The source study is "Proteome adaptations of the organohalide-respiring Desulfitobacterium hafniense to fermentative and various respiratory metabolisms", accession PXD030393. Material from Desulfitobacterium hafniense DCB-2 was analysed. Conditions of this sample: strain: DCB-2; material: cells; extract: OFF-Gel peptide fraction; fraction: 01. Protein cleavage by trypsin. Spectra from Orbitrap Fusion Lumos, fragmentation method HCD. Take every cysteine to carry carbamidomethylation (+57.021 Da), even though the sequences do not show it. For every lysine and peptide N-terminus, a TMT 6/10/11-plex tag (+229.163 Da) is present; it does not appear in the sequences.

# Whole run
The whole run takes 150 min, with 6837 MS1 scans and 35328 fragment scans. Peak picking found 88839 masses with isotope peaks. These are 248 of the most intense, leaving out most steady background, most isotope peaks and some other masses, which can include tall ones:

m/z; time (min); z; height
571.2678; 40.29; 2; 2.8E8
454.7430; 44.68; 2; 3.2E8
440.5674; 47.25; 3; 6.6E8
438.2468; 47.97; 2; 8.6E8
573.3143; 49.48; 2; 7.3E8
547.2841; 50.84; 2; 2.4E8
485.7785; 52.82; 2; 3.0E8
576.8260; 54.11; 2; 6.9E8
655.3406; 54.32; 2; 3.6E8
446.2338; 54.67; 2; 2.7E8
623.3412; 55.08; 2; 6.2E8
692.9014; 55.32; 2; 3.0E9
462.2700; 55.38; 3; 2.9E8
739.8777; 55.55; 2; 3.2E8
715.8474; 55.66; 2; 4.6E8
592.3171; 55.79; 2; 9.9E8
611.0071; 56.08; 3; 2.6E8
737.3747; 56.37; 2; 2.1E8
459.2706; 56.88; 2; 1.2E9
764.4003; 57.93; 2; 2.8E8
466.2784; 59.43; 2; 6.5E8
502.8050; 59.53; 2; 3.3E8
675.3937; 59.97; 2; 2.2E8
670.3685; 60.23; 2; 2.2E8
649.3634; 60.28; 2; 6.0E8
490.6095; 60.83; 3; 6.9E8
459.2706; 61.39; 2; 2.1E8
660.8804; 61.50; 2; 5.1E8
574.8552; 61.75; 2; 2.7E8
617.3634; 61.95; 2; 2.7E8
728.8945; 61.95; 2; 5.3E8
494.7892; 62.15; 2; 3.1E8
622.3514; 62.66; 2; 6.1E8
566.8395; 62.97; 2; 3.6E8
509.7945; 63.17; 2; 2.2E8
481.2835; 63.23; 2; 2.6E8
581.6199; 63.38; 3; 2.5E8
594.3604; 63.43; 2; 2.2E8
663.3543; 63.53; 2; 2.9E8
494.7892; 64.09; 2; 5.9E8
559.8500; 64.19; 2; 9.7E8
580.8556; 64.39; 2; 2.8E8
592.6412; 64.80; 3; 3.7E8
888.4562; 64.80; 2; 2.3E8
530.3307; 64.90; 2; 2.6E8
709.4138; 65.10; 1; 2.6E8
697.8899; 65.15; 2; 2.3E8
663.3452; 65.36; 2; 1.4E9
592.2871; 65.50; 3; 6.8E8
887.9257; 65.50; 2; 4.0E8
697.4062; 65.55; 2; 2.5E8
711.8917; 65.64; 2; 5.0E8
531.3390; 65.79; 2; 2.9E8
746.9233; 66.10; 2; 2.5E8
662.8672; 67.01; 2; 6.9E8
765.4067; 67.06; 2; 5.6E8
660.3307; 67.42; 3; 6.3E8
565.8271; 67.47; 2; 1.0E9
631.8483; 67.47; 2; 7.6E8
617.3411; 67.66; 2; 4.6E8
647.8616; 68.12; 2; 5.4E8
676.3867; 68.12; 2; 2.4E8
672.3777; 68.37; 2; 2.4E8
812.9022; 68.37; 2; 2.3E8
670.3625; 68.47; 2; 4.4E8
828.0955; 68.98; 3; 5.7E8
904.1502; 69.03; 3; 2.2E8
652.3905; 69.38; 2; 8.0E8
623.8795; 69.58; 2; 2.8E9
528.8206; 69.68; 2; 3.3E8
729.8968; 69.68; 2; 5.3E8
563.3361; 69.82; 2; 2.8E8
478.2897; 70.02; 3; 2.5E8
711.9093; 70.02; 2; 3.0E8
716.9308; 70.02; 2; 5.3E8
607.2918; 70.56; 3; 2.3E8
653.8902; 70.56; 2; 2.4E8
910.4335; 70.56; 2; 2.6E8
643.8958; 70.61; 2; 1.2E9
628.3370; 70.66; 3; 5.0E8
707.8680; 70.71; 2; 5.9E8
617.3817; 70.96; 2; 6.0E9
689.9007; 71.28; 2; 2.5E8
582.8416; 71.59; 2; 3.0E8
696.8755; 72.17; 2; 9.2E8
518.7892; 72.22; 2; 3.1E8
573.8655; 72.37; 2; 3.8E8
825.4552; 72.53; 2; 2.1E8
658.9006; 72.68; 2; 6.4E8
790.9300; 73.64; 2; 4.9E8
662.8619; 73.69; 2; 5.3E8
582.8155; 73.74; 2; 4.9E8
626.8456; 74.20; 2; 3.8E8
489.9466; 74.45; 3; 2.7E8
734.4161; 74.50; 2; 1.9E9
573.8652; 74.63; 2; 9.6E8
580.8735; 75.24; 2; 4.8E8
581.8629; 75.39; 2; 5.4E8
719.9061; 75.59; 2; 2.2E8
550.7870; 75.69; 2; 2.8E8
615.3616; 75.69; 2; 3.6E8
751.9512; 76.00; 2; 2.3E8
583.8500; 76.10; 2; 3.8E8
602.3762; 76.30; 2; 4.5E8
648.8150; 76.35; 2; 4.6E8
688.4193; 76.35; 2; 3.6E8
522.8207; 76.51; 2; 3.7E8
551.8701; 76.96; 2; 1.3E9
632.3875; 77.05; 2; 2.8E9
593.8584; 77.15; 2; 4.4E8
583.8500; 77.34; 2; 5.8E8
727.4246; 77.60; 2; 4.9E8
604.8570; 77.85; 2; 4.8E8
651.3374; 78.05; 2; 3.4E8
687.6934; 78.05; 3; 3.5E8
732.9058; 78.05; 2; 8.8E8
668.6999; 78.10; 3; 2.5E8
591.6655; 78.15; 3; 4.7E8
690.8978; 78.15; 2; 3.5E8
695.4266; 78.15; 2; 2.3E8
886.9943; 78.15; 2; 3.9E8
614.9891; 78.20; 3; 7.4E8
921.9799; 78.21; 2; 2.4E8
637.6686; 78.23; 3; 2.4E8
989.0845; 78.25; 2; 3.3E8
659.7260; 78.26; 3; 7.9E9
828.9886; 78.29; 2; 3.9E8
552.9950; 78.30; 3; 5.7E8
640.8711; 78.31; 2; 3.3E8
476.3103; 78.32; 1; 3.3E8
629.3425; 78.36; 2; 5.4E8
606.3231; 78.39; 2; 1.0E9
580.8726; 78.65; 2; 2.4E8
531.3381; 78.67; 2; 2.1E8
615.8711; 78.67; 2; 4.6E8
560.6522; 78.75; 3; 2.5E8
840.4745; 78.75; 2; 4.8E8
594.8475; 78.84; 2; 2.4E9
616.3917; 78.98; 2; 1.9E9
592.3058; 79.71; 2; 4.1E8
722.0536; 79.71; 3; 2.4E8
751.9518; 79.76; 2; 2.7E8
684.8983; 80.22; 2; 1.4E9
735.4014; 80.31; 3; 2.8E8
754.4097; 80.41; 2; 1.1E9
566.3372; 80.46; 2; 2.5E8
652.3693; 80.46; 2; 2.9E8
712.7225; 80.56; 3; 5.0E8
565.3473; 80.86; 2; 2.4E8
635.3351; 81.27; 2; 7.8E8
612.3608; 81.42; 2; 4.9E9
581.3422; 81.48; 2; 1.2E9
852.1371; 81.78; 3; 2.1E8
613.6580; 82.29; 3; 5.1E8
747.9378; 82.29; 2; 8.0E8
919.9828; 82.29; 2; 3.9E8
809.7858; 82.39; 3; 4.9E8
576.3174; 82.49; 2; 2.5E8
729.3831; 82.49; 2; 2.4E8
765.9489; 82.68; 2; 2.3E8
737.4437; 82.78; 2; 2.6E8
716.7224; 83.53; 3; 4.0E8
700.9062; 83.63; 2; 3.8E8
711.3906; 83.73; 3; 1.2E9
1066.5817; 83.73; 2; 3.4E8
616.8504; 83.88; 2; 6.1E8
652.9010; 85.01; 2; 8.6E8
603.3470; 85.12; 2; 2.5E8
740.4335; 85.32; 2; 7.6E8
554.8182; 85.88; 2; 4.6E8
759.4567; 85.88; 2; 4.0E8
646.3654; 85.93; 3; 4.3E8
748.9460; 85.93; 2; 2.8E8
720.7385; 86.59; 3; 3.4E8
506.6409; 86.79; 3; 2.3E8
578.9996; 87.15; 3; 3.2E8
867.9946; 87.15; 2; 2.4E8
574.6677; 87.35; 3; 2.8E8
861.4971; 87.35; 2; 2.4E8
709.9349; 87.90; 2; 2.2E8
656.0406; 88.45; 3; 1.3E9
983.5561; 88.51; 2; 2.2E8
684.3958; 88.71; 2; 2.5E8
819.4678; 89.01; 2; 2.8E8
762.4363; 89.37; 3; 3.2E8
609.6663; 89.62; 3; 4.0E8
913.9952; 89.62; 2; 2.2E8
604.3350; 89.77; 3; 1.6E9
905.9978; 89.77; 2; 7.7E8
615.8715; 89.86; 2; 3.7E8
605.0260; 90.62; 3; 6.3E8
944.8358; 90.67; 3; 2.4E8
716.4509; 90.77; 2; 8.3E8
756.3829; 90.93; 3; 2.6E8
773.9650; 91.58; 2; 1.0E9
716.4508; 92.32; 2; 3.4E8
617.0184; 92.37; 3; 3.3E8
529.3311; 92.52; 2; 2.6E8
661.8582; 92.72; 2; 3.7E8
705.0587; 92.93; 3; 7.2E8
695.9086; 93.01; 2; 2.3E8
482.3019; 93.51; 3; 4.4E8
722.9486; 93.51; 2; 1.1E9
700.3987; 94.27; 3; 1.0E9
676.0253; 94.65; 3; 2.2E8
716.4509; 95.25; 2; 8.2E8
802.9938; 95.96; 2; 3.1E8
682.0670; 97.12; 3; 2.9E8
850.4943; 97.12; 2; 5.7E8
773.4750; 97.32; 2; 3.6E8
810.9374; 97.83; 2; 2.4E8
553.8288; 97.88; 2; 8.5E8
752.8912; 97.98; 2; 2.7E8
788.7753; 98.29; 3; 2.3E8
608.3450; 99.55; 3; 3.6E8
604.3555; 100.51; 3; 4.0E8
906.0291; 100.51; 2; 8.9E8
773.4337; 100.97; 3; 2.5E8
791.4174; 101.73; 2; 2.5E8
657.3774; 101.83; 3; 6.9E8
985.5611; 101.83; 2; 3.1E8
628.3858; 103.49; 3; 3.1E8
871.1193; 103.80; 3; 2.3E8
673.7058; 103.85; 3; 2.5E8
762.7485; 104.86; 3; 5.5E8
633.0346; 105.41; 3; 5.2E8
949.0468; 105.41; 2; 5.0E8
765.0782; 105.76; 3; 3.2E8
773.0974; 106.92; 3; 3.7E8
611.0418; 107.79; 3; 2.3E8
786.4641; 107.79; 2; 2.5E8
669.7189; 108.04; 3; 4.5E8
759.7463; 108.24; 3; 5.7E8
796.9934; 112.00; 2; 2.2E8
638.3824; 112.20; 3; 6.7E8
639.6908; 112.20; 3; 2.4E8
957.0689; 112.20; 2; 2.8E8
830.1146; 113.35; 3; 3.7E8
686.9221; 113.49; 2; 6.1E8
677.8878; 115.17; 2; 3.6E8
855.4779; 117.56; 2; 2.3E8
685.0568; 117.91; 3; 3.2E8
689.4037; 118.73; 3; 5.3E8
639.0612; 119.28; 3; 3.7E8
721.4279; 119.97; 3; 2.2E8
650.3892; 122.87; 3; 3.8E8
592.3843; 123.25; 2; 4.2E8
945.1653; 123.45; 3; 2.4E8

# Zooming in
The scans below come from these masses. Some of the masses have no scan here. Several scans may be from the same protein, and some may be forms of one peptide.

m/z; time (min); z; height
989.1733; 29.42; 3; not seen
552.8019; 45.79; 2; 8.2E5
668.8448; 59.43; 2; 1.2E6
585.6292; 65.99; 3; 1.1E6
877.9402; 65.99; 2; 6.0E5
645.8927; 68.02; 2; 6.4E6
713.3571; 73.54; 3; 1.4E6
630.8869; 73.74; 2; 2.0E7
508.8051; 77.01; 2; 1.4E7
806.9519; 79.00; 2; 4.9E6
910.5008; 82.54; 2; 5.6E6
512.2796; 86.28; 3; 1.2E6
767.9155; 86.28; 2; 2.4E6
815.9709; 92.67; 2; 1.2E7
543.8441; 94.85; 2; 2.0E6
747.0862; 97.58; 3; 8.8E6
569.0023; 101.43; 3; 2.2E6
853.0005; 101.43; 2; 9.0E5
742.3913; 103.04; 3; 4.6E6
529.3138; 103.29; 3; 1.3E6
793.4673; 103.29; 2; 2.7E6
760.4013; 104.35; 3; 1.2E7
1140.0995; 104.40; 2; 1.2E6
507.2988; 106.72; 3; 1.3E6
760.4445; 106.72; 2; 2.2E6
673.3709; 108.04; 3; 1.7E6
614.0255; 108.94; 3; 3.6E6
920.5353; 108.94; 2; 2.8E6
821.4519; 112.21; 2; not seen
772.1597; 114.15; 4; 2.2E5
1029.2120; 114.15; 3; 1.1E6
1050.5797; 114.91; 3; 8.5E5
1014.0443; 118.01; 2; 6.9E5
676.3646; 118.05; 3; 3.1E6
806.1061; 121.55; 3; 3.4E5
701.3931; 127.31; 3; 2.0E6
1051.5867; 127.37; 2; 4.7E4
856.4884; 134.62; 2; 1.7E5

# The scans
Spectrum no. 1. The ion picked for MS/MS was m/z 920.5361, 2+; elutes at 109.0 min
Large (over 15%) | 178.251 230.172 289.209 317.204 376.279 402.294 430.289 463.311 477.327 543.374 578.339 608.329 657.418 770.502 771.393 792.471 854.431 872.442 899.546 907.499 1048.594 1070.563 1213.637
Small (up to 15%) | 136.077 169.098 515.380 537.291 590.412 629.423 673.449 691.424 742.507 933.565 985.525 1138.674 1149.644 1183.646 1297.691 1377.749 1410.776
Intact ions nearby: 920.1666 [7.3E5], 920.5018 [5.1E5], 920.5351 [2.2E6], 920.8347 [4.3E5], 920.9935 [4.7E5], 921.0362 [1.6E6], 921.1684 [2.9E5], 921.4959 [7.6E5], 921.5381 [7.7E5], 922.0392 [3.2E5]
Candidate sequences:
1) SILNLYDTIDSK: 0.99
Peak annotations: immonium Y (136.077), tag ion (230.172), a1 (289.209), b1 (317.204), y1 (376.279), a2 (402.294), b2 (430.289), y2 (463.311), a3 (515.380), b3 (543.374), y3 (578.339), a4 (629.423), b4 (657.418), y4 (691.424), a5 (742.507), b5 (770.502), y5 (792.471), y6 (907.499), b6 (933.565), b7 (1048.594), y7 (1070.563), b8 (1149.644), y8 (1183.646), y9 (1297.691), b10 (1377.749), y10 (1410.776)

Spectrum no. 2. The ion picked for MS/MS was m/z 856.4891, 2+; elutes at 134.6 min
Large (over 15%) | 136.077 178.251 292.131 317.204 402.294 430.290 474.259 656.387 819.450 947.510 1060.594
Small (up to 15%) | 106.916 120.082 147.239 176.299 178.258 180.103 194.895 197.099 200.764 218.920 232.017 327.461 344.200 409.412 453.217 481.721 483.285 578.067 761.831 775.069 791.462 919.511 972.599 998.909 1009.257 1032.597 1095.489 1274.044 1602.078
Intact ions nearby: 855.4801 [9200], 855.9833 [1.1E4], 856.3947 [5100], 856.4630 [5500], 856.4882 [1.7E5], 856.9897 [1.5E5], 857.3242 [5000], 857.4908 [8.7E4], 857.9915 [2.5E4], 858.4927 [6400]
Candidate sequences:
1) SIPEYQLIM[Oxidation]FLI: 0.70
Peak annotations: immonium F (120.082), immonium Y (136.077), int(YQ) (292.131), b1 (317.204), a2 (402.294), b2 (430.290), b4 (656.387), b5 (819.450), a6 (919.511), b6 (947.510), a7 (1032.597), b7 (1060.594)

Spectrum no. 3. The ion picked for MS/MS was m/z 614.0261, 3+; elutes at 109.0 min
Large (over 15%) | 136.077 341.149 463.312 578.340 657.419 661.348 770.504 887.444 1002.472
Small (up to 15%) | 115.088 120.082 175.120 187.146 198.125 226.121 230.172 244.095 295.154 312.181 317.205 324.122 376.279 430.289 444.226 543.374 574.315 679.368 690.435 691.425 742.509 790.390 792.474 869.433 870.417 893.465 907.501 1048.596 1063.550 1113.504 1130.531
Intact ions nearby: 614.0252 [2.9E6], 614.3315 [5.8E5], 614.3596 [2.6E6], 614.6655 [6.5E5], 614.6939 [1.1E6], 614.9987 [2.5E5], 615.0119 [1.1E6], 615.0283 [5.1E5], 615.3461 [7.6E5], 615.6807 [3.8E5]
The same neutral mass as scan 1, at another charge and at about the same time. Shared peaks include scan 1's b5, b7, y1, y2, y3, y4, y5 and y6.
Candidate sequences:
1) SILNLYDTIDSK: 0.99
Peak annotations: immonium Y (136.077), tag ion (230.172), b1 (317.205), y1 (376.279), b2 (430.289), y2 (463.312), b3 (543.374), y3 (578.340), b4 (657.419), y4 (691.425), a5 (742.509), b5 (770.504), y5 (792.474), y6 (907.501), b7 (1048.596)

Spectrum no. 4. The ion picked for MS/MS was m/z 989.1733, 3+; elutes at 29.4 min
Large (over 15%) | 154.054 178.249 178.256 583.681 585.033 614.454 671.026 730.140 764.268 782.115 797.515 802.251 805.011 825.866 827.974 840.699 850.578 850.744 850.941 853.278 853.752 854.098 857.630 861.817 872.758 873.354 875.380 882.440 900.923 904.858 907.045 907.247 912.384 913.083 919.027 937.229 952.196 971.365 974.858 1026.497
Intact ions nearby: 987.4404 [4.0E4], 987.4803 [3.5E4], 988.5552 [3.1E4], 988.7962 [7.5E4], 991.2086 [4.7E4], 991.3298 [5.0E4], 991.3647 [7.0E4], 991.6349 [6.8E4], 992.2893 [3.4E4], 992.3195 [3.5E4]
Candidate sequences: no confident match

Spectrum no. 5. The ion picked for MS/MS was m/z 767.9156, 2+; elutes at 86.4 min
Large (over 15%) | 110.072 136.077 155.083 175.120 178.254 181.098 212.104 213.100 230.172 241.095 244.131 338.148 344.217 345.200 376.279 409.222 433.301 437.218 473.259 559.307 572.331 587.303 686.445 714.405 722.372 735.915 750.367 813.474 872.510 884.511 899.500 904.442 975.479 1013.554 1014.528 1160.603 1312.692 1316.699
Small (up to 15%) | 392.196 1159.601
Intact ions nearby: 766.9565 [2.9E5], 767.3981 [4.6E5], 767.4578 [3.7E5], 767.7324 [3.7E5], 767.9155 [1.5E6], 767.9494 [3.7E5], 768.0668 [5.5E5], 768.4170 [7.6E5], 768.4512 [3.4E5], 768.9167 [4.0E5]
Candidate sequences:
1) NIDAAVAEIM[Oxidation]SR: 0.99
Peak annotations: y1 (175.120), tag ion (230.172), b1 (344.217), b3 (572.331), y11-18^2+ (587.303), b5 (714.405), p-64^2+ (735.915), b6 (813.474), b7 (884.511), y9-64 (899.500), b8 (1013.554), y10-64 (1014.528)

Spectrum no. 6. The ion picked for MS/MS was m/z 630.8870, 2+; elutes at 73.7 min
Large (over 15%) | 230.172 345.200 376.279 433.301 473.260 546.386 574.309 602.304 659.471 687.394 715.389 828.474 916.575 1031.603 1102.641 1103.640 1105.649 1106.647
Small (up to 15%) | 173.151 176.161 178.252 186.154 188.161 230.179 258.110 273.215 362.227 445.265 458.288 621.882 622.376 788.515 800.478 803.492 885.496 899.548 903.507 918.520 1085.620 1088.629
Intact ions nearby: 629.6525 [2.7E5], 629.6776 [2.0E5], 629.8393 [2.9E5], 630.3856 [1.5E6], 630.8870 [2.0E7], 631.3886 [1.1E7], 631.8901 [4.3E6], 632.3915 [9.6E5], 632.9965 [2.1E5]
Candidate sequences:
1) DQEILGK: 0.99
Peak annotations: tag ion (230.172), int(QE) (258.110), b1 (345.200), y1 (376.279), y2 (433.301), a2 (445.265), b2 (473.260), y3 (546.386), a3 (574.309), b3 (602.304), p-18^2+ (621.882), p-17^2+ (622.376), y4 (659.471), a4 (687.394), b4 (715.389), y5 (788.515), a5 (800.478), b5 (828.474), b6 (885.496), y6-17 (899.548), y6 (916.575)

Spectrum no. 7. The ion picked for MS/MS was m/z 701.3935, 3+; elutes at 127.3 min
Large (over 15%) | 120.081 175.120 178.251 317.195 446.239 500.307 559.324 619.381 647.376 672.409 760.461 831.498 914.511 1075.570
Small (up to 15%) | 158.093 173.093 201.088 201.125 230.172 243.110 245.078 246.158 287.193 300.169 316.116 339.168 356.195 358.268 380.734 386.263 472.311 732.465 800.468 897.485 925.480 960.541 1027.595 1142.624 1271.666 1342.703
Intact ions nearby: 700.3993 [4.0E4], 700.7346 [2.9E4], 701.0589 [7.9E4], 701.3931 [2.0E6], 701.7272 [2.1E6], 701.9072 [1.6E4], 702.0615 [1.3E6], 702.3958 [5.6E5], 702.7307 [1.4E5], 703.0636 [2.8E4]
Candidate sequences:
1) GVNFIAEDINQLIEAAR: 0.99
Peak annotations: immonium F (120.081), y1-17 (158.093), int(AE-28) (173.093), y1 (175.120), int(AE) (201.088), tag ion (230.172), int(NQ) (243.110), int(ED) (245.078), y2 (246.158), b1 (287.193), y3-17 (300.169), int(AED) (316.116), y3 (317.195), int(INQ) (356.195), a2 (358.268), b2 (386.263), y4 (446.239), a3 (472.311), b3 (500.307), y5 (559.324), a4 (619.381), b4 (647.376), y6 (672.409), a5 (732.465), b5 (760.461), y7 (800.468), b6 (831.498), y8-17 (897.485), y8 (914.511), b7 (960.541), y9 (1027.595), b8 (1075.570), y10 (1142.624), y11 (1271.666), y12 (1342.703)

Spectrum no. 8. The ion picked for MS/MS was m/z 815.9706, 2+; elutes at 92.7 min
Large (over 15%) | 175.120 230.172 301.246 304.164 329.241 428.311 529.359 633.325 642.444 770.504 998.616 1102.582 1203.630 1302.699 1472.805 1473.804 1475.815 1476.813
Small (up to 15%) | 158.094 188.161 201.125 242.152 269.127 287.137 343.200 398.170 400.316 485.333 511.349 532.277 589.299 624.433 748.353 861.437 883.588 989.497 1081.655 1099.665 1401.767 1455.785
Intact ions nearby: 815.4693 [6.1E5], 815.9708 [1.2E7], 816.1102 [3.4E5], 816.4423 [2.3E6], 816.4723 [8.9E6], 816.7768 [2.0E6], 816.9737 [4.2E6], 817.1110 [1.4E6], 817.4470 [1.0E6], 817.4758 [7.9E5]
Candidate sequences:
1) VVTLQLDTVEER: 0.99
Peak annotations: y1-17 (158.094), y1 (175.120), int(VT) (201.125), tag ion (230.172), int(LQ) (242.152), y2-17 (287.137), a1 (301.246), y2 (304.164), b1 (329.241), int(TLQ) (343.200), a2 (400.316), b2 (428.311), b3-18 (511.349), b3 (529.359), y4 (532.277), b4-18 (624.433), y5 (633.325), b4 (642.444), y6 (748.353), b5 (770.504), y7 (861.437), b6 (883.588), y8 (989.497), b7 (998.616), b8-18 (1081.655), b8 (1099.665), y9 (1102.582), y10 (1203.630), y11 (1302.699)

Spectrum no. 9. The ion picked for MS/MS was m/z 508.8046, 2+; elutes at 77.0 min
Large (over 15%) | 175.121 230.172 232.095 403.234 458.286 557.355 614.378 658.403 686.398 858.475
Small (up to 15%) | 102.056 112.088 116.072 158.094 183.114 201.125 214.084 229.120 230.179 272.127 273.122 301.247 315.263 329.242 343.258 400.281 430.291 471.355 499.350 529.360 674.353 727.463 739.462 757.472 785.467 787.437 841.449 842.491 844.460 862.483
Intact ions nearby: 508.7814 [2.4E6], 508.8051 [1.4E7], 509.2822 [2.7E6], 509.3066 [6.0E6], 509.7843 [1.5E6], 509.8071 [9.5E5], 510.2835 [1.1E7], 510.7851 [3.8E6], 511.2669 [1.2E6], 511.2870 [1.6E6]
Candidate sequences:
1) LGVDLDR: 0.99
Peak annotations: immonium R-17 (112.088), y1-17 (158.094), y1 (175.121), tag ion (230.172), int(GVD) (272.127), y2-17 (273.122), a1 (315.263), b1 (343.258), b2 (400.281), y3 (403.234), a3 (471.355), b3 (499.350), b4 (614.378), y6 (674.353), b5 (727.463), b6 (842.491)

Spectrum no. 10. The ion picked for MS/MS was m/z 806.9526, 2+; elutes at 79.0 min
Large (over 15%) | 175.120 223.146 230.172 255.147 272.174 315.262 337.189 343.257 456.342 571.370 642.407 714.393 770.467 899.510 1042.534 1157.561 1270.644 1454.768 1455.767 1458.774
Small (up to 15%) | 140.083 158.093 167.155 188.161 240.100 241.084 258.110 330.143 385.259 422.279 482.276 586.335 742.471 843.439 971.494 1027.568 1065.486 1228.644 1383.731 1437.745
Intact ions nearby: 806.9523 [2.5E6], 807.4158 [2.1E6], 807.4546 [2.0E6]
Candidate sequences:
1) LLDAQEQSNLPR: 0.99
Peak annotations: y1-17 (158.093), y1 (175.120), tag ion (230.172), int(QE-18) (240.100), y2-17 (255.147), int(QE) (258.110), y2 (272.174), a1 (315.262), int(QSN) (330.143), b1 (343.257), y3 (385.259), b2 (456.342), y4-17 (482.276), b3 (571.370), y5 (586.335), b4 (642.407), y6 (714.393), a5 (742.471), b5 (770.467), y7 (843.439), b6 (899.510), y8 (971.494), b7 (1027.568), y9 (1042.534), y10 (1157.561), b9 (1228.644), y11 (1270.644)

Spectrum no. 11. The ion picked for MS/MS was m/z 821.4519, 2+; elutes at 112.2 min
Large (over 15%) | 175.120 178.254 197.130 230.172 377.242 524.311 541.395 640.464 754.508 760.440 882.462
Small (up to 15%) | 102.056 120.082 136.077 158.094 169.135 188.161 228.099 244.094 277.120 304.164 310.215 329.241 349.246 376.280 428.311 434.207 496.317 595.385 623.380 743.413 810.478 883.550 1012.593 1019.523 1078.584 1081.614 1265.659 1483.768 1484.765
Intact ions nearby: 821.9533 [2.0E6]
Candidate sequences:
1) FFVSGDPVLFER: 0.99
Peak annotations: immonium E (102.056), immonium F (120.082), y1-17 (158.094), int(PV-28) (169.135), y1 (175.120), int(PV) (197.130), tag ion (230.172), int(FE) (277.120), y2 (304.164), int(PVL) (310.215), a1 (349.246), b1 (377.242), y3-17 (434.207), a2 (496.317), b2 (524.311), a3 (595.385), b3 (623.380), y6-17 (743.413), y6 (760.440), b6 (882.462), y9 (1019.523), b8 (1078.584), y11 (1265.659)

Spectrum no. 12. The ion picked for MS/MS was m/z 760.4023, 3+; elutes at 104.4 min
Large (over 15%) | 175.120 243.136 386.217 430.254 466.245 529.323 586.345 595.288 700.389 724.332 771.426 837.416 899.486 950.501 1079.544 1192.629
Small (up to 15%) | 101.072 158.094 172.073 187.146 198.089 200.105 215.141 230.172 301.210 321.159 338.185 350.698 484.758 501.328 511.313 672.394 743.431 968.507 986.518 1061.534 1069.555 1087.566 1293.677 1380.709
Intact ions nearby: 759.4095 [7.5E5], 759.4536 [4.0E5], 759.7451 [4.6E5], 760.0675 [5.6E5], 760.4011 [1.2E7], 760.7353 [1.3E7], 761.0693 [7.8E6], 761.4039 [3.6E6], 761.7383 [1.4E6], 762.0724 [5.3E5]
Candidate sequences:
1) AEVGNAQSTLELLEEQYR: 0.99
Peak annotations: immonium Q (101.072), y1-17 (158.094), int(GN) (172.073), y1 (175.120), int(TL-28) (187.146), int(AQ) (200.105), int(TL) (215.141), tag ion (230.172), int(LE) (243.136), b1 (301.210), y2-17 (321.159), y2 (338.185), b2 (430.254), y3 (466.245), a3 (501.328), b3-18 (511.313), b3 (529.323), b4 (586.345), y4 (595.288), a5 (672.394), b5 (700.389), y5 (724.332), a6 (743.431), b6 (771.426), y6 (837.416), b7 (899.486), y7 (950.501), b8-18 (968.507), b8 (986.518), y8-18 (1061.534), b9-18 (1069.555), y8 (1079.544), b9 (1087.566), y9 (1192.629), y10 (1293.677), y11 (1380.709)

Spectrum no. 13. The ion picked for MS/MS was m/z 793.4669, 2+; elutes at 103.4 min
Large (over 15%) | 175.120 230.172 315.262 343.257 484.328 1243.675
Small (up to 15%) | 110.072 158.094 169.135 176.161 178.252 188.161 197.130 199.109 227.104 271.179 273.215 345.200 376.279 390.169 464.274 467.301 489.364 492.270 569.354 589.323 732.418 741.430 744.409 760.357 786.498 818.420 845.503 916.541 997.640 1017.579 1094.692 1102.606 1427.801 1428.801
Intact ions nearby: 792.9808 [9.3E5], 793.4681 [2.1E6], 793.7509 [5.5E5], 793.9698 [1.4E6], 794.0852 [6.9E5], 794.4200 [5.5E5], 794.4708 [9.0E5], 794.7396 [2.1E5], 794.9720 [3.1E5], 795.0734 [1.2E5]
Candidate sequences:
1) IPEYLAADPVLR: 0.99
Peak annotations: y1-17 (158.094), int(PV-28) (169.135), y1 (175.120), int(PV) (197.130), int(PE-28) (199.109), int(PE) (227.104), tag ion (230.172), y2-17 (271.179), a1 (315.262), b1 (343.257), int(PEY) (390.169), y4-17 (467.301), y4 (484.328), b3 (569.354), b4 (732.418), y7 (741.430), b5 (845.503), b6 (916.541), y9 (1017.579), b8 (1102.606), y11 (1243.675)

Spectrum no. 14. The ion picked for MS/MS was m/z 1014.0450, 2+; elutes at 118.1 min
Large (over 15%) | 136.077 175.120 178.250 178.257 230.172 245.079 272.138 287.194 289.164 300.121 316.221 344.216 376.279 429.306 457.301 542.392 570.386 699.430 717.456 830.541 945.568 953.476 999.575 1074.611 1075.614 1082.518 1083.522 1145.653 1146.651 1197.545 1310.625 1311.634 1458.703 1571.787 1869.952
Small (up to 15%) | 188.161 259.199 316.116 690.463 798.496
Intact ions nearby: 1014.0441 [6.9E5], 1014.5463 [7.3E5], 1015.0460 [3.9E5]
Candidate sequences:
1) GGILFIDEAYSLTENR: 0.99
Peak annotations: immonium Y (136.077), y1 (175.120), tag ion (230.172), int(DE) (245.079), a1 (259.199), y2-17 (272.138), b1 (287.194), y2 (289.164), int(DEA) (316.116), a2 (316.221), b2 (344.216), a3 (429.306), b3 (457.301), a4 (542.392), b4 (570.386), b5 (717.456), b6 (830.541), b7 (945.568), y8 (953.476), b8 (1074.611), b8 13C (1075.614), y9 (1082.518), b9 (1145.653), b9 13C (1146.651), y10 (1197.545), y11 (1310.625)

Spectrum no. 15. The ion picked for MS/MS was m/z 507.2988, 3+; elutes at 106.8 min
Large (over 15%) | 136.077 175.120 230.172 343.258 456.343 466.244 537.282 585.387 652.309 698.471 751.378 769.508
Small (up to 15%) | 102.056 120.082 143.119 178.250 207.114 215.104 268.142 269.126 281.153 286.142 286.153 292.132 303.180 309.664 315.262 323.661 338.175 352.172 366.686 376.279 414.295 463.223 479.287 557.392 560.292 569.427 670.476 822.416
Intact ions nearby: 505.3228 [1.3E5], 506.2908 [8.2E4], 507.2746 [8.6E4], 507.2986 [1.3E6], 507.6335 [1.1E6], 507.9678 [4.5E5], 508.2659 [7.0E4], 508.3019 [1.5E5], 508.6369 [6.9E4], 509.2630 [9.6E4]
Candidate sequences:
1) ILELAVDAYQR: 0.99
Peak annotations: immonium E (102.056), immonium Y (136.077), y1 (175.120), int(VD) (215.104), tag ion (230.172), int(AVD) (286.142), y2-17 (286.153), int(YQ) (292.132), y2 (303.180), a1 (315.262), b1 (343.258), b2 (456.343), y3 (466.244), y4 (537.282), a3 (557.392), b3 (585.387), y5 (652.309), a4 (670.476), b4 (698.471), y6 (751.378), b5 (769.508), y7 (822.416)

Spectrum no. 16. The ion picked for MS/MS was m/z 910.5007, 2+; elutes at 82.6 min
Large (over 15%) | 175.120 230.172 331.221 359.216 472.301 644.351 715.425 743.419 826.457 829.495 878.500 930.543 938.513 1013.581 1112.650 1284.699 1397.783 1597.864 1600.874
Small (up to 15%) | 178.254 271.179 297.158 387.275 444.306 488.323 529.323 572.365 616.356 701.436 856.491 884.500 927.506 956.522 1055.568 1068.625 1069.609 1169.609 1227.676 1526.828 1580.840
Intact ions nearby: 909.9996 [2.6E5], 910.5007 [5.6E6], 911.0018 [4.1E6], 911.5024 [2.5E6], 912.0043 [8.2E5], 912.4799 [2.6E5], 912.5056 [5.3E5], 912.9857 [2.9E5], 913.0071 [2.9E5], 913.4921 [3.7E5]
Candidate sequences:
1) ELGDVM[Oxidation]TQNVTVIR: 0.99
Peak annotations: y1 (175.120), tag ion (230.172), y2-17 (271.179), a1 (331.221), b1 (359.216), y3 (387.275), a2 (444.306), b2 (472.301), y4 (488.323), b3 (529.323), a4 (616.356), b4 (644.351), y6 (701.436), a5 (715.425), b5 (743.419), b6-64 (826.457), y7 (829.495), p-64^2+ (878.500), b7-64 (927.506), y8 (930.543), y9-64 (1013.581), b8-64 (1055.568), y10-64 (1112.650), b9-64 (1169.609), y11-64 (1227.676), y12-64 (1284.699), y13-64 (1397.783)

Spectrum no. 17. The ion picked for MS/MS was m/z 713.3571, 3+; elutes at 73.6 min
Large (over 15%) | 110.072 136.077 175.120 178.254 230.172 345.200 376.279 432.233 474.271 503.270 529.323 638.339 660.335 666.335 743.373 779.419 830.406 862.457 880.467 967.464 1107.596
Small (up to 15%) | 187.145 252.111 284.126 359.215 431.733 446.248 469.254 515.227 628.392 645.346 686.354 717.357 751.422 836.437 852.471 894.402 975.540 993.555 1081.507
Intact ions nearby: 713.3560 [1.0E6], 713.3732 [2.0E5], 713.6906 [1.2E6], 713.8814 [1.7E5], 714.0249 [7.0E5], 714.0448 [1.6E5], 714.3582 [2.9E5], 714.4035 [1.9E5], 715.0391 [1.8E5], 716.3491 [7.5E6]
Candidate sequences:
1) DSAYLTLNHSM[Oxidation]GEALDR: 0.99
Peak annotations: immonium H (110.072), immonium Y (136.077), y1 (175.120), tag ion (230.172), int(NH) (252.111), b1 (345.200), b2 (432.233), y4 (474.271), b3 (503.270), a4 (638.339), y6 (660.335), b4 (666.335), y7-64 (743.373), a5 (751.422), b5 (779.419), y8-64 (830.406), a6 (852.471), b6-18 (862.457), b6 (880.467), y8 (894.402), y9-64 (967.464), b7-18 (975.540), b7 (993.555), y10-64 (1081.507), b8 (1107.596)

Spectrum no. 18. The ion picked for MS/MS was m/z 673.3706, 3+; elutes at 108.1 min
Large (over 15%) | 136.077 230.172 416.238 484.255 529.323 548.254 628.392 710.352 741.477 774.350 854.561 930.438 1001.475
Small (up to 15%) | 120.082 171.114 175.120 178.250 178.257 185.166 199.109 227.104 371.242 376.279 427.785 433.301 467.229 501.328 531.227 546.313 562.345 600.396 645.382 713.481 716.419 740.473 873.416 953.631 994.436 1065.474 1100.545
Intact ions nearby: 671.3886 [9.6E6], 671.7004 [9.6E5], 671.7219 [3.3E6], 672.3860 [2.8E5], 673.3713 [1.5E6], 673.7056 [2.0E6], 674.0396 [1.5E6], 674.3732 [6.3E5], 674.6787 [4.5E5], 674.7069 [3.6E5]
Candidate sequences:
1) ADLVIIVAGYPEPM[Oxidation]ER: 0.99
Peak annotations: immonium Y (136.077), int(VA) (171.114), y1 (175.120), int(PE-28) (199.109), int(PE) (227.104), tag ion (230.172), b2 (416.238), y4-64 (484.255), a3 (501.328), b3 (529.323), y4-17 (531.227), y4 (548.254), a4 (600.396), b4 (628.392), y6-64 (710.352), a5 (713.481), b5 (741.477), y6 (774.350), b6 (854.561), y7-64 (873.416), y8-64 (930.438), b7 (953.631), y8 (994.436), y9-64 (1001.475), y9 (1065.474), y10-64 (1100.545)

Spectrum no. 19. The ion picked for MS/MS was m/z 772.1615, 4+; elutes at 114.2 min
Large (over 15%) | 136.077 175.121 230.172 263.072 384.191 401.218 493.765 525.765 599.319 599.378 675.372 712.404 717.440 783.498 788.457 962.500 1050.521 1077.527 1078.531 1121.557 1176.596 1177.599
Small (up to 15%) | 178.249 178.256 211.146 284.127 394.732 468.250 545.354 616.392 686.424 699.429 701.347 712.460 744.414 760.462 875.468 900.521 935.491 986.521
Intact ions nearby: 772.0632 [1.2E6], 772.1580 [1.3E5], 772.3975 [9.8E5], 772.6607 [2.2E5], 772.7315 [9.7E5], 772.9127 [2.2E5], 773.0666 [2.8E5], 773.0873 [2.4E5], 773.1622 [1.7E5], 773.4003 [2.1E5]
Candidate sequences:
1) TTIATYTPEGPQFSYEAVDVSLITPR: 0.90
Peak annotations: immonium Y (136.077), y1 (175.121), tag ion (230.172), int(PEG) (284.127), b3 (545.354), b4 (616.392), y6 (686.424), b5-18 (699.429), b5 (717.440), y8 (900.521)

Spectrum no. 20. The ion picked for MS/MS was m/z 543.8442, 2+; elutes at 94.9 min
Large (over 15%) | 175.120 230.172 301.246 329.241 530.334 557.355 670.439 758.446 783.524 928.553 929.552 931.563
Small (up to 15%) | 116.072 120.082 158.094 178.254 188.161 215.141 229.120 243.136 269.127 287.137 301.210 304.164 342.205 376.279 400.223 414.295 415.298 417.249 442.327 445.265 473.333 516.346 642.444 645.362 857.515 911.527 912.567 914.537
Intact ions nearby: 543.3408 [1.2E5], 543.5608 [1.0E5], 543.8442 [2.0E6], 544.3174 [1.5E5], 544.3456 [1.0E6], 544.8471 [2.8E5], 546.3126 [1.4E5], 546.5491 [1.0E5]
Candidate sequences:
1) VIDILER: 0.99
Peak annotations: y1-17 (158.094), y1 (175.120), int(LE-28) (215.141), int(ID) (229.120), tag ion (230.172), int(LE) (243.136), y2-17 (287.137), a1 (301.246), y2 (304.164), b1 (329.241), int(IDI) (342.205), y3-17 (400.223), y3 (417.249), b2 (442.327), y4 (530.334), b3 (557.355), a4 (642.444), y5 (645.362), b4 (670.439), y6 (758.446), b5 (783.524), b6 (912.567)

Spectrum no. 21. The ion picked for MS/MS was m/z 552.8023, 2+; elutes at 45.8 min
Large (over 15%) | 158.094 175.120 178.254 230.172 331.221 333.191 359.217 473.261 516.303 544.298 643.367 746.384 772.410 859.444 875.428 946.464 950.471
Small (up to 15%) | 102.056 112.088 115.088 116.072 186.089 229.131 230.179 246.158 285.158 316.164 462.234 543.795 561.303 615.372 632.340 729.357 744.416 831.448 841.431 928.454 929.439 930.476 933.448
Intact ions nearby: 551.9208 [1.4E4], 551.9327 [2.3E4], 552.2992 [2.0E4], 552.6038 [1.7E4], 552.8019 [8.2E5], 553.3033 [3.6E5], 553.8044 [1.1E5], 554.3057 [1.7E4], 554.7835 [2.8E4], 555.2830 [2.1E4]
Candidate sequences:
1) ENAVESAR: 0.99
Peak annotations: immonium E (102.056), immonium R-17 (112.088), y1-17 (158.094), y1 (175.120), int(NA) (186.089), y2-17 (229.131), tag ion (230.172), y2 (246.158), int(NAV) (285.158), y3-17 (316.164), a1 (331.221), y3 (333.191), b1 (359.217), y4 (462.234), b2 (473.261), a3 (516.303), p-18^2+ (543.795), b3 (544.298), y5 (561.303), a4 (615.372), y6 (632.340), b4 (643.367), y7-17 (729.357), a5 (744.416), y7 (746.384), b5 (772.410), a6 (831.448), b6-18 (841.431), b6 (859.444), b7 (930.476)

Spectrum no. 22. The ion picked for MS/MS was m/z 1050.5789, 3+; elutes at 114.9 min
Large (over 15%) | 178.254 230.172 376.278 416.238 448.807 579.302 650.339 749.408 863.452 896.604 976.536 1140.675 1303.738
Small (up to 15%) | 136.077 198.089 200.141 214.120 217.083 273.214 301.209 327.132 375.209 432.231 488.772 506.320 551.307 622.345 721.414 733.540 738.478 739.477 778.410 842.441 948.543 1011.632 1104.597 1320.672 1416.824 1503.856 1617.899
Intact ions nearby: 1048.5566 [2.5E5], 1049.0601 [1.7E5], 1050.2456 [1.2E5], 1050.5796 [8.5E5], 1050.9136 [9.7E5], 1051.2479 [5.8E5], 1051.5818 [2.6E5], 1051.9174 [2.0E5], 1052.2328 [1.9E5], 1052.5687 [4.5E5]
Candidate sequences:
1) ADYAVNIQSELVNSLYEDYKK: 0.99
Peak annotations: immonium Y (136.077), int(VN) (214.120), int(SE) (217.083), tag ion (230.172), a1 (273.214), b1 (301.209), y1 (376.278), b2 (416.238), y3^2+ (448.807), y4^2+ (506.320), a3 (551.307), b3 (579.302), a4 (622.345), b4 (650.339), a5 (721.414), y2 (733.540), b5 (749.408), b6 (863.452), y3 (896.604), a7 (948.543), b7 (976.536), y4 (1011.632), b8 (1104.597), y5 (1140.675), y6 (1303.738), b10 (1320.672), y7 (1416.824), y8 (1503.856), y9 (1617.899)

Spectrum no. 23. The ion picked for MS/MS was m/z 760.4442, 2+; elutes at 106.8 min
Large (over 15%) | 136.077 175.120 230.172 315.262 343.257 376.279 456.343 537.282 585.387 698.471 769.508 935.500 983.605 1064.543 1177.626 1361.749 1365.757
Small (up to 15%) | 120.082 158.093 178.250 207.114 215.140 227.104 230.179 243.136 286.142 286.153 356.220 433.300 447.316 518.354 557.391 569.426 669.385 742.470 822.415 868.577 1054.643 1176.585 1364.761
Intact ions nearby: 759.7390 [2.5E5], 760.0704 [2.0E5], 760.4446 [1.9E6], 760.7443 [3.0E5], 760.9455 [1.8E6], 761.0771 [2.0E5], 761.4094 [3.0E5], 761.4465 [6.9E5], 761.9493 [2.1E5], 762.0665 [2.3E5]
Same neutral mass as scan 15, in a different charge state and at about the same time. Recurring here: that scan's b1, b2, b3, b4, b5, y1, y4 and y7.
Candidate sequences:
1) ILELAVDAYQR: 0.99
Peak annotations: immonium Y (136.077), y1-17 (158.093), y1 (175.120), int(LE-28) (215.140), tag ion (230.172), int(LE) (243.136), int(AVD) (286.142), y2-17 (286.153), a1 (315.262), b1 (343.257), int(LEL) (356.220), b2 (456.343), y4 (537.282), a3 (557.391), b3 (585.387), b4 (698.471), b5 (769.508), y7 (822.415), b6 (868.577), y8 (935.500), b7 (983.605), b8 (1054.643), y9 (1064.543), y10 (1177.626)

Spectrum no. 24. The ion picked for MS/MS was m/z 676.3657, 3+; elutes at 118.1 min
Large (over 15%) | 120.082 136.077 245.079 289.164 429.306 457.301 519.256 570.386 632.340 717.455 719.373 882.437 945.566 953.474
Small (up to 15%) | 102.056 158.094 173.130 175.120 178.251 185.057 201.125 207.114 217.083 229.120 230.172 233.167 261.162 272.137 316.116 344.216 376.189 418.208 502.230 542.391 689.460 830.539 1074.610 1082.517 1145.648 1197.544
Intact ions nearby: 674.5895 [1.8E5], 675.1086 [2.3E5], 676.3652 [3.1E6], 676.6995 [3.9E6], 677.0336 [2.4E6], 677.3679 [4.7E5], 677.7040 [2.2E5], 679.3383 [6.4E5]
The same neutral mass as scan 14, at another charge and at about the same time. The peaks in common include that scan's b7, b8, b9, y1, y2, y8, y9 and y10.
Candidate sequences:
1) GGILFIDEAYSLTENR: 0.99
Peak annotations: immonium E (102.056), immonium F (120.082), immonium Y (136.077), y1-17 (158.094), int(SL-28) (173.130), y1 (175.120), int(SL) (201.125), int(DE-28) (217.083), int(ID) (229.120), tag ion (230.172), int(LF-28) (233.167), int(DE) (245.079), int(LF) (261.162), y2-17 (272.137), y2 (289.164), int(DEA) (316.116), b2 (344.216), int(FID) (376.189), y3 (418.208), a3 (429.306), b3 (457.301), y4-17 (502.230), y4 (519.256), a4 (542.391), b4 (570.386), y5 (632.340), a5 (689.460), b5 (717.455), y6 (719.373), b6 (830.539), y7 (882.437), b7 (945.566), y8 (953.474), b8 (1074.610), y9 (1082.517), b9 (1145.648), y10 (1197.544)

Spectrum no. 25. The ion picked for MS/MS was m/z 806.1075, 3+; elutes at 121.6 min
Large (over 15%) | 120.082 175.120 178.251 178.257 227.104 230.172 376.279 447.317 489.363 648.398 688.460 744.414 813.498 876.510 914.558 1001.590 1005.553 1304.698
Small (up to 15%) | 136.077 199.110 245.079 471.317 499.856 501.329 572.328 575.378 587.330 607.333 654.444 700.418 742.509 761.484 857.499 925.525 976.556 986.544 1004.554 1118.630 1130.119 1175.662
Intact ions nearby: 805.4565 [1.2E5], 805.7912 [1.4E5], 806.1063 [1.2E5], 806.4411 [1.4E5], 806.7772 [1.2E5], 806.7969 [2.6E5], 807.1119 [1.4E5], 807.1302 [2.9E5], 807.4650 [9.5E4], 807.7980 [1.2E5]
Candidate sequences: none found

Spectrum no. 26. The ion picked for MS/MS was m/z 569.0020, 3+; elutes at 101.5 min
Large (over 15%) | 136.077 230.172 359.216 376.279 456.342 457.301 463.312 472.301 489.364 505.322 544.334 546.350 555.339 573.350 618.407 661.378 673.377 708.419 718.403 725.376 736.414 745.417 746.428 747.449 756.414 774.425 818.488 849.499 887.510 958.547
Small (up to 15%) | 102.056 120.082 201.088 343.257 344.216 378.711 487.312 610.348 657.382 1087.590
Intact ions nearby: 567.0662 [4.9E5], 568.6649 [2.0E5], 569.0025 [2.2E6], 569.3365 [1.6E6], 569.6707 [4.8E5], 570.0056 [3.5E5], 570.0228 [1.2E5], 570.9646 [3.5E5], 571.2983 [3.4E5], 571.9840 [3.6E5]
Candidate sequences:
1) NLSETIAELEK: 0.99
Peak annotations: immonium E (102.056), int(AE) (201.088), tag ion (230.172), b1 (344.216), y1 (376.279), b2 (457.301), y2-18 (487.312), y2 (505.322), b3 (544.334), y3 (618.407), b4 (673.377), a5 (746.428), y4 (747.449), b5-18 (756.414), b5 (774.425), y5 (818.488), b6 (887.510), b7 (958.547), b8 (1087.590)

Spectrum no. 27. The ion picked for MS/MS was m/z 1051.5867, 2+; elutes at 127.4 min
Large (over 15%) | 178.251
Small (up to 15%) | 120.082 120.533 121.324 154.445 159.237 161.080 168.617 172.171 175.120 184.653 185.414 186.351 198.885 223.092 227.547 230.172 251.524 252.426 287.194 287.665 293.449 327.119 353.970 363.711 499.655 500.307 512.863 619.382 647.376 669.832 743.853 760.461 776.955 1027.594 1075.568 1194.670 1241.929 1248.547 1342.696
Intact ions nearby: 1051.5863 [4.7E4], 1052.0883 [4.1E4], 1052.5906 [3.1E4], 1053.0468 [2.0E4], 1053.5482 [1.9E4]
Same neutral mass as scan 7, at another charge and at about the same time. The peaks in common include scan 7's b1, b3, b4, b5, b8, y1, y9 and y12.
Candidate sequences:
1) GVNFIAEDINQLIEAAR: 0.90
Peak annotations: immonium F (120.082), y1 (175.120), tag ion (230.172), b1 (287.194), b3 (500.307), a4 (619.382), b4 (647.376), b5 (760.461), y9 (1027.594), b8 (1075.568), y12 (1342.696)

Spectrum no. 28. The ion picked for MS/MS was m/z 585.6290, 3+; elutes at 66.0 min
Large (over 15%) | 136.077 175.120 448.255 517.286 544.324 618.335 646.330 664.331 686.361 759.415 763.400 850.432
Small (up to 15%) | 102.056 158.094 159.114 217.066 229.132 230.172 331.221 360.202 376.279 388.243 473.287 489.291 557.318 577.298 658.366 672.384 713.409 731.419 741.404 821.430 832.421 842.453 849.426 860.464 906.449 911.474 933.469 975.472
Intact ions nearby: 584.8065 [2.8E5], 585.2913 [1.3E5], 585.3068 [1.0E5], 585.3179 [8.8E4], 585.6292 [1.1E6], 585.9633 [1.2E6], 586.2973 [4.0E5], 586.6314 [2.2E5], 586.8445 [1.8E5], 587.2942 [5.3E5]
Candidate sequences:
1) TPEEYM[Oxidation]SQALANR: 0.99
Peak annotations: immonium E (102.056), immonium Y (136.077), y1-17 (158.094), y1 (175.120), tag ion (230.172), b1 (331.221), y3 (360.202), y4 (473.287), y5 (544.324), b3 (557.318), a4 (658.366), y6 (672.384), b4 (686.361), y7-18 (741.404), y7 (759.415), a5 (821.430), y8-64 (842.453), b5 (849.426), y8 (906.449)

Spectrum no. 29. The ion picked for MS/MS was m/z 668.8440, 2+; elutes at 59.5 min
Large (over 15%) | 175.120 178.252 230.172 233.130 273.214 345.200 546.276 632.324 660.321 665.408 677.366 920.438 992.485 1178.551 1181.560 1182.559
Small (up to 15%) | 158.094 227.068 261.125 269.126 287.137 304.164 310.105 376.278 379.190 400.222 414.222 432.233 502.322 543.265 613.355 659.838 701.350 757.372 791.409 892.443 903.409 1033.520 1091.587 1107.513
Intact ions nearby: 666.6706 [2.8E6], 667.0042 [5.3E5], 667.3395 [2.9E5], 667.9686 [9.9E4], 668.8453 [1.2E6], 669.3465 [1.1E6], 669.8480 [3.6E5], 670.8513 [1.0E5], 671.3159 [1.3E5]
Candidate sequences:
1) DSNNPYLER: 0.99
Peak annotations: y1-17 (158.094), y1 (175.120), tag ion (230.172), int(PY-28) (233.130), int(PY) (261.125), y2-17 (287.137), y2 (304.164), b1 (345.200), y3-17 (400.222), b2-18 (414.222), b2 (432.233), b3 (546.276), a4 (632.324), p-18^2+ (659.838), b4 (660.321), y5 (677.366), b5 (757.372), y6 (791.409), a6 (892.443), b6-17 (903.409), b6 (920.438), y8 (992.485), b7 (1033.520)

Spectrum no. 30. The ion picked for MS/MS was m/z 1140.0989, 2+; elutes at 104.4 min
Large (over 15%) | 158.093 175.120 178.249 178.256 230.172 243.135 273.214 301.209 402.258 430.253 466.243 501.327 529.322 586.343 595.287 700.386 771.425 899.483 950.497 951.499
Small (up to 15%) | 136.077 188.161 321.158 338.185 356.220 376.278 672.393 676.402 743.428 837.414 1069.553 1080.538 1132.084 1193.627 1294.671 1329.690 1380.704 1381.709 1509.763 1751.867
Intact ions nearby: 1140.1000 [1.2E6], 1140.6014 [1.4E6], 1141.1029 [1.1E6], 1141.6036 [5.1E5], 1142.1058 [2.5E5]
The same neutral mass as scan 12, in a different charge state and at about the same time. Shared peaks include that scan's b7, y1, y2, y3, y4, y6, y7 and y11.
Candidate sequences:
1) AEVGNAQSTLELLEEQYR: 0.99
Peak annotations: immonium Y (136.077), y1-17 (158.093), y1 (175.120), tag ion (230.172), int(LE) (243.135), a1 (273.214), b1 (301.209), y2-17 (321.158), y2 (338.185), int(LEL) (356.220), a2 (402.258), b2 (430.253), y3 (466.243), a3 (501.327), b3 (529.322), b4 (586.343), y4 (595.287), a5 (672.393), b5 (700.386), a6 (743.428), b6 (771.425), y6 (837.414), b7 (899.483), y7 (950.497), y7 13C (951.499), b9-18 (1069.553), b11 (1329.690), y11 (1380.704), y11 13C (1381.709)

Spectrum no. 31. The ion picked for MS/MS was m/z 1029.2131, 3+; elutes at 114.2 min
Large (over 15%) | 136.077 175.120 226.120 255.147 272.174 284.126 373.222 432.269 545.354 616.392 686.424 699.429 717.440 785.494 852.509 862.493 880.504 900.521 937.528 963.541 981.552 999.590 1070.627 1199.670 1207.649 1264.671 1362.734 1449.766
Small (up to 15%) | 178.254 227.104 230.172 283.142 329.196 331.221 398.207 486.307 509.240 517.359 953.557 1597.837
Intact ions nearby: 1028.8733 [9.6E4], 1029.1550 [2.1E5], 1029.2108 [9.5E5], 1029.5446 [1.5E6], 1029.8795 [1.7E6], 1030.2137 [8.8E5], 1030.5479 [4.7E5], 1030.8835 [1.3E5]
The same neutral mass as scan 19, in a different charge state and at about the same time. Recurring here: that scan's b3, b4, b5, y1, y6 and y8.
Candidate sequences:
1) TTIATYTPEGPQFSYEAVDVSLITPR: 0.99
Peak annotations: immonium Y (136.077), y1 (175.120), int(PQ) (226.120), int(PE) (227.104), tag ion (230.172), y2-17 (255.147), y2 (272.174), int(GPQ) (283.142), int(PEG) (284.126), b1 (331.221), y3 (373.222), b2 (432.269), y4 (486.307), int(PEGPQ) (509.240), a3 (517.359), b3 (545.354), b4 (616.392), y6 (686.424), b5-18 (699.429), b5 (717.440), y7 (785.494), a6 (852.509), b6-18 (862.493), b6 (880.504), y8 (900.521), a7 (953.557), b7-18 (963.541), b7 (981.552), y9 (999.590), y10 (1070.627), y11 (1199.670), b9 (1207.649), b10 (1264.671), y12 (1362.734), y13 (1449.766)

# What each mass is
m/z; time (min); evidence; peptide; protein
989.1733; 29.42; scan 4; unassigned; -
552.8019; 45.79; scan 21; ENAVESAR; Carbon monoxide dehydrogenase (B8FRP8)
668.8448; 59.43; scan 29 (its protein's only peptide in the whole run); DSNNPYLER; Transcriptional regulator, LysR family (B8FQI3) (rests on one peptide)
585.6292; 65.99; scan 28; TPEEYM[Oxidation]SQALANR; Outer membrane efflux protein (B8FWI3)
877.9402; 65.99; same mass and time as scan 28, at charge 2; TPEEYM[Oxidation]SQALANR; Outer membrane efflux protein (B8FWI3)
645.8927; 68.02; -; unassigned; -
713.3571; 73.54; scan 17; DSAYLTLNHSM[Oxidation]GEALDR; Outer membrane efflux protein (B8FWI3)
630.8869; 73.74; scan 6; DQEILGK; DUF4083 domain-containing protein (B8G1H2)
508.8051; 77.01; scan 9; LGVDLDR; Carbon monoxide dehydrogenase (B8FRP8)
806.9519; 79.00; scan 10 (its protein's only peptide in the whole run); LLDAQEQSNLPR; Recombinase RmuC (B8G1J7) (rests on one peptide)
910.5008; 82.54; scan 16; ELGDVM[Oxidation]TQNVTVIR; succinate dehydrogenase (B8FW22)
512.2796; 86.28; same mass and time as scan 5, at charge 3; NIDAAVAEIM[Oxidation]SR; Carbon monoxide dehydrogenase (B8FRP8)
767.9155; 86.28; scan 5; NIDAAVAEIM[Oxidation]SR; Carbon monoxide dehydrogenase (B8FRP8)
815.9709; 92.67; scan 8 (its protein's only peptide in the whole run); VVTLQLDTVEER; YbbR family protein (B8FX10) (rests on one peptide)
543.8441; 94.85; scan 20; VIDILER; DUF4083 domain-containing protein (B8G1H2)
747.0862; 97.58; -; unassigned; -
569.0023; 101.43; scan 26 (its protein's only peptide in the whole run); NLSETIAELEK; AAA ATPase (B8FRF3) (rests on one peptide)
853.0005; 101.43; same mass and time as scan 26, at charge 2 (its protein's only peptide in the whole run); NLSETIAELEK; AAA ATPase (B8FRF3) (rests on one peptide)
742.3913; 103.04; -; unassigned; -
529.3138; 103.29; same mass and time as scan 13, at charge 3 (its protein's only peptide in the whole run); IPEYLAADPVLR; Arsenite methyltransferase (B8G075) (rests on one peptide)
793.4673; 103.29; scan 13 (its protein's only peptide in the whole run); IPEYLAADPVLR; Arsenite methyltransferase (B8G075) (rests on one peptide)
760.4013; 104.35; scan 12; AEVGNAQSTLELLEEQYR; Outer membrane efflux protein (B8FWI3)
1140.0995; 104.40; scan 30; AEVGNAQSTLELLEEQYR; Outer membrane efflux protein (B8FWI3)
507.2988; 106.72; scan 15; ILELAVDAYQR; Carbon monoxide dehydrogenase (B8FRP8)
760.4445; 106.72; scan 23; ILELAVDAYQR; Carbon monoxide dehydrogenase (B8FRP8)
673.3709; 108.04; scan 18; ADLVIIVAGYPEPM[Oxidation]ER; AAA ATPase central domain protein (B8G2H7)
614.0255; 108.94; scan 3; SILNLYDTIDSK; AAA ATPase central domain protein (B8G2H7)
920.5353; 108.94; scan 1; SILNLYDTIDSK; AAA ATPase central domain protein (B8G2H7)
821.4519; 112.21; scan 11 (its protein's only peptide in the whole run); FFVSGDPVLFER; murI (rests on one peptide)
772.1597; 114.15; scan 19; TTIATYTPEGPQFSYEAVDVSLITPR; succinate dehydrogenase (B8FW22)
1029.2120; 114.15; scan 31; TTIATYTPEGPQFSYEAVDVSLITPR; succinate dehydrogenase (B8FW22)
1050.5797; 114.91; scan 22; ADYAVNIQSELVNSLYEDYKK; Outer membrane efflux protein (B8FWI3)
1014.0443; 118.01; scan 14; GGILFIDEAYSLTENR; AAA ATPase central domain protein (B8G2H7)
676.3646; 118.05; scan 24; GGILFIDEAYSLTENR; AAA ATPase central domain protein (B8G2H7)
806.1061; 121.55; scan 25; unassigned; -
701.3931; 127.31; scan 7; GVNFIAEDINQLIEAAR; AAA ATPase central domain protein (B8G2H7)
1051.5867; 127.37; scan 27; GVNFIAEDINQLIEAAR; AAA ATPase central domain protein (B8G2H7)
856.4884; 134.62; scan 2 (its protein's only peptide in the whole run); SIPEYQLIM[Oxidation]FLI (uncertain); Uncharacterized protein (B8FYG4), if the peptide is right (rests on one peptide)

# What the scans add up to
- Scans 1, 3, 7, 14, 18, 24 and 27: 4 peptides of AAA ATPase central domain protein (Dhaf_3309, B8G2H7). These scans cover residues 101-117, 163-174, 458-473 and 495-510 of its 617 residues.
- Scans 5, 9, 15, 21 and 23: 4 peptides of Carbon monoxide dehydrogenase (Dhaf_3792, B8FRP8). These scans cover residues 185-196, 370-377, 379-389 and 544-550 of its 635 residues.
- Scans 6 and 20: 2 peptides of DUF4083 domain-containing protein (Dhaf_3205, B8G1H2). These scans cover residues 40-46 and 50-56 of its 64 residues.
- Scans 12, 17, 22, 28 and 30: 4 peptides of Outer membrane efflux protein (Dhaf_4480, B8FWI3). These scans cover residues 127-147, 184-200 and 218-248 of its 372 residues.
- Scans 16, 19 and 31: 2 peptides of succinate dehydrogenase (Dhaf_0744, B8FW22). These scans cover residues 451-464 and 545-570 of its 578 residues.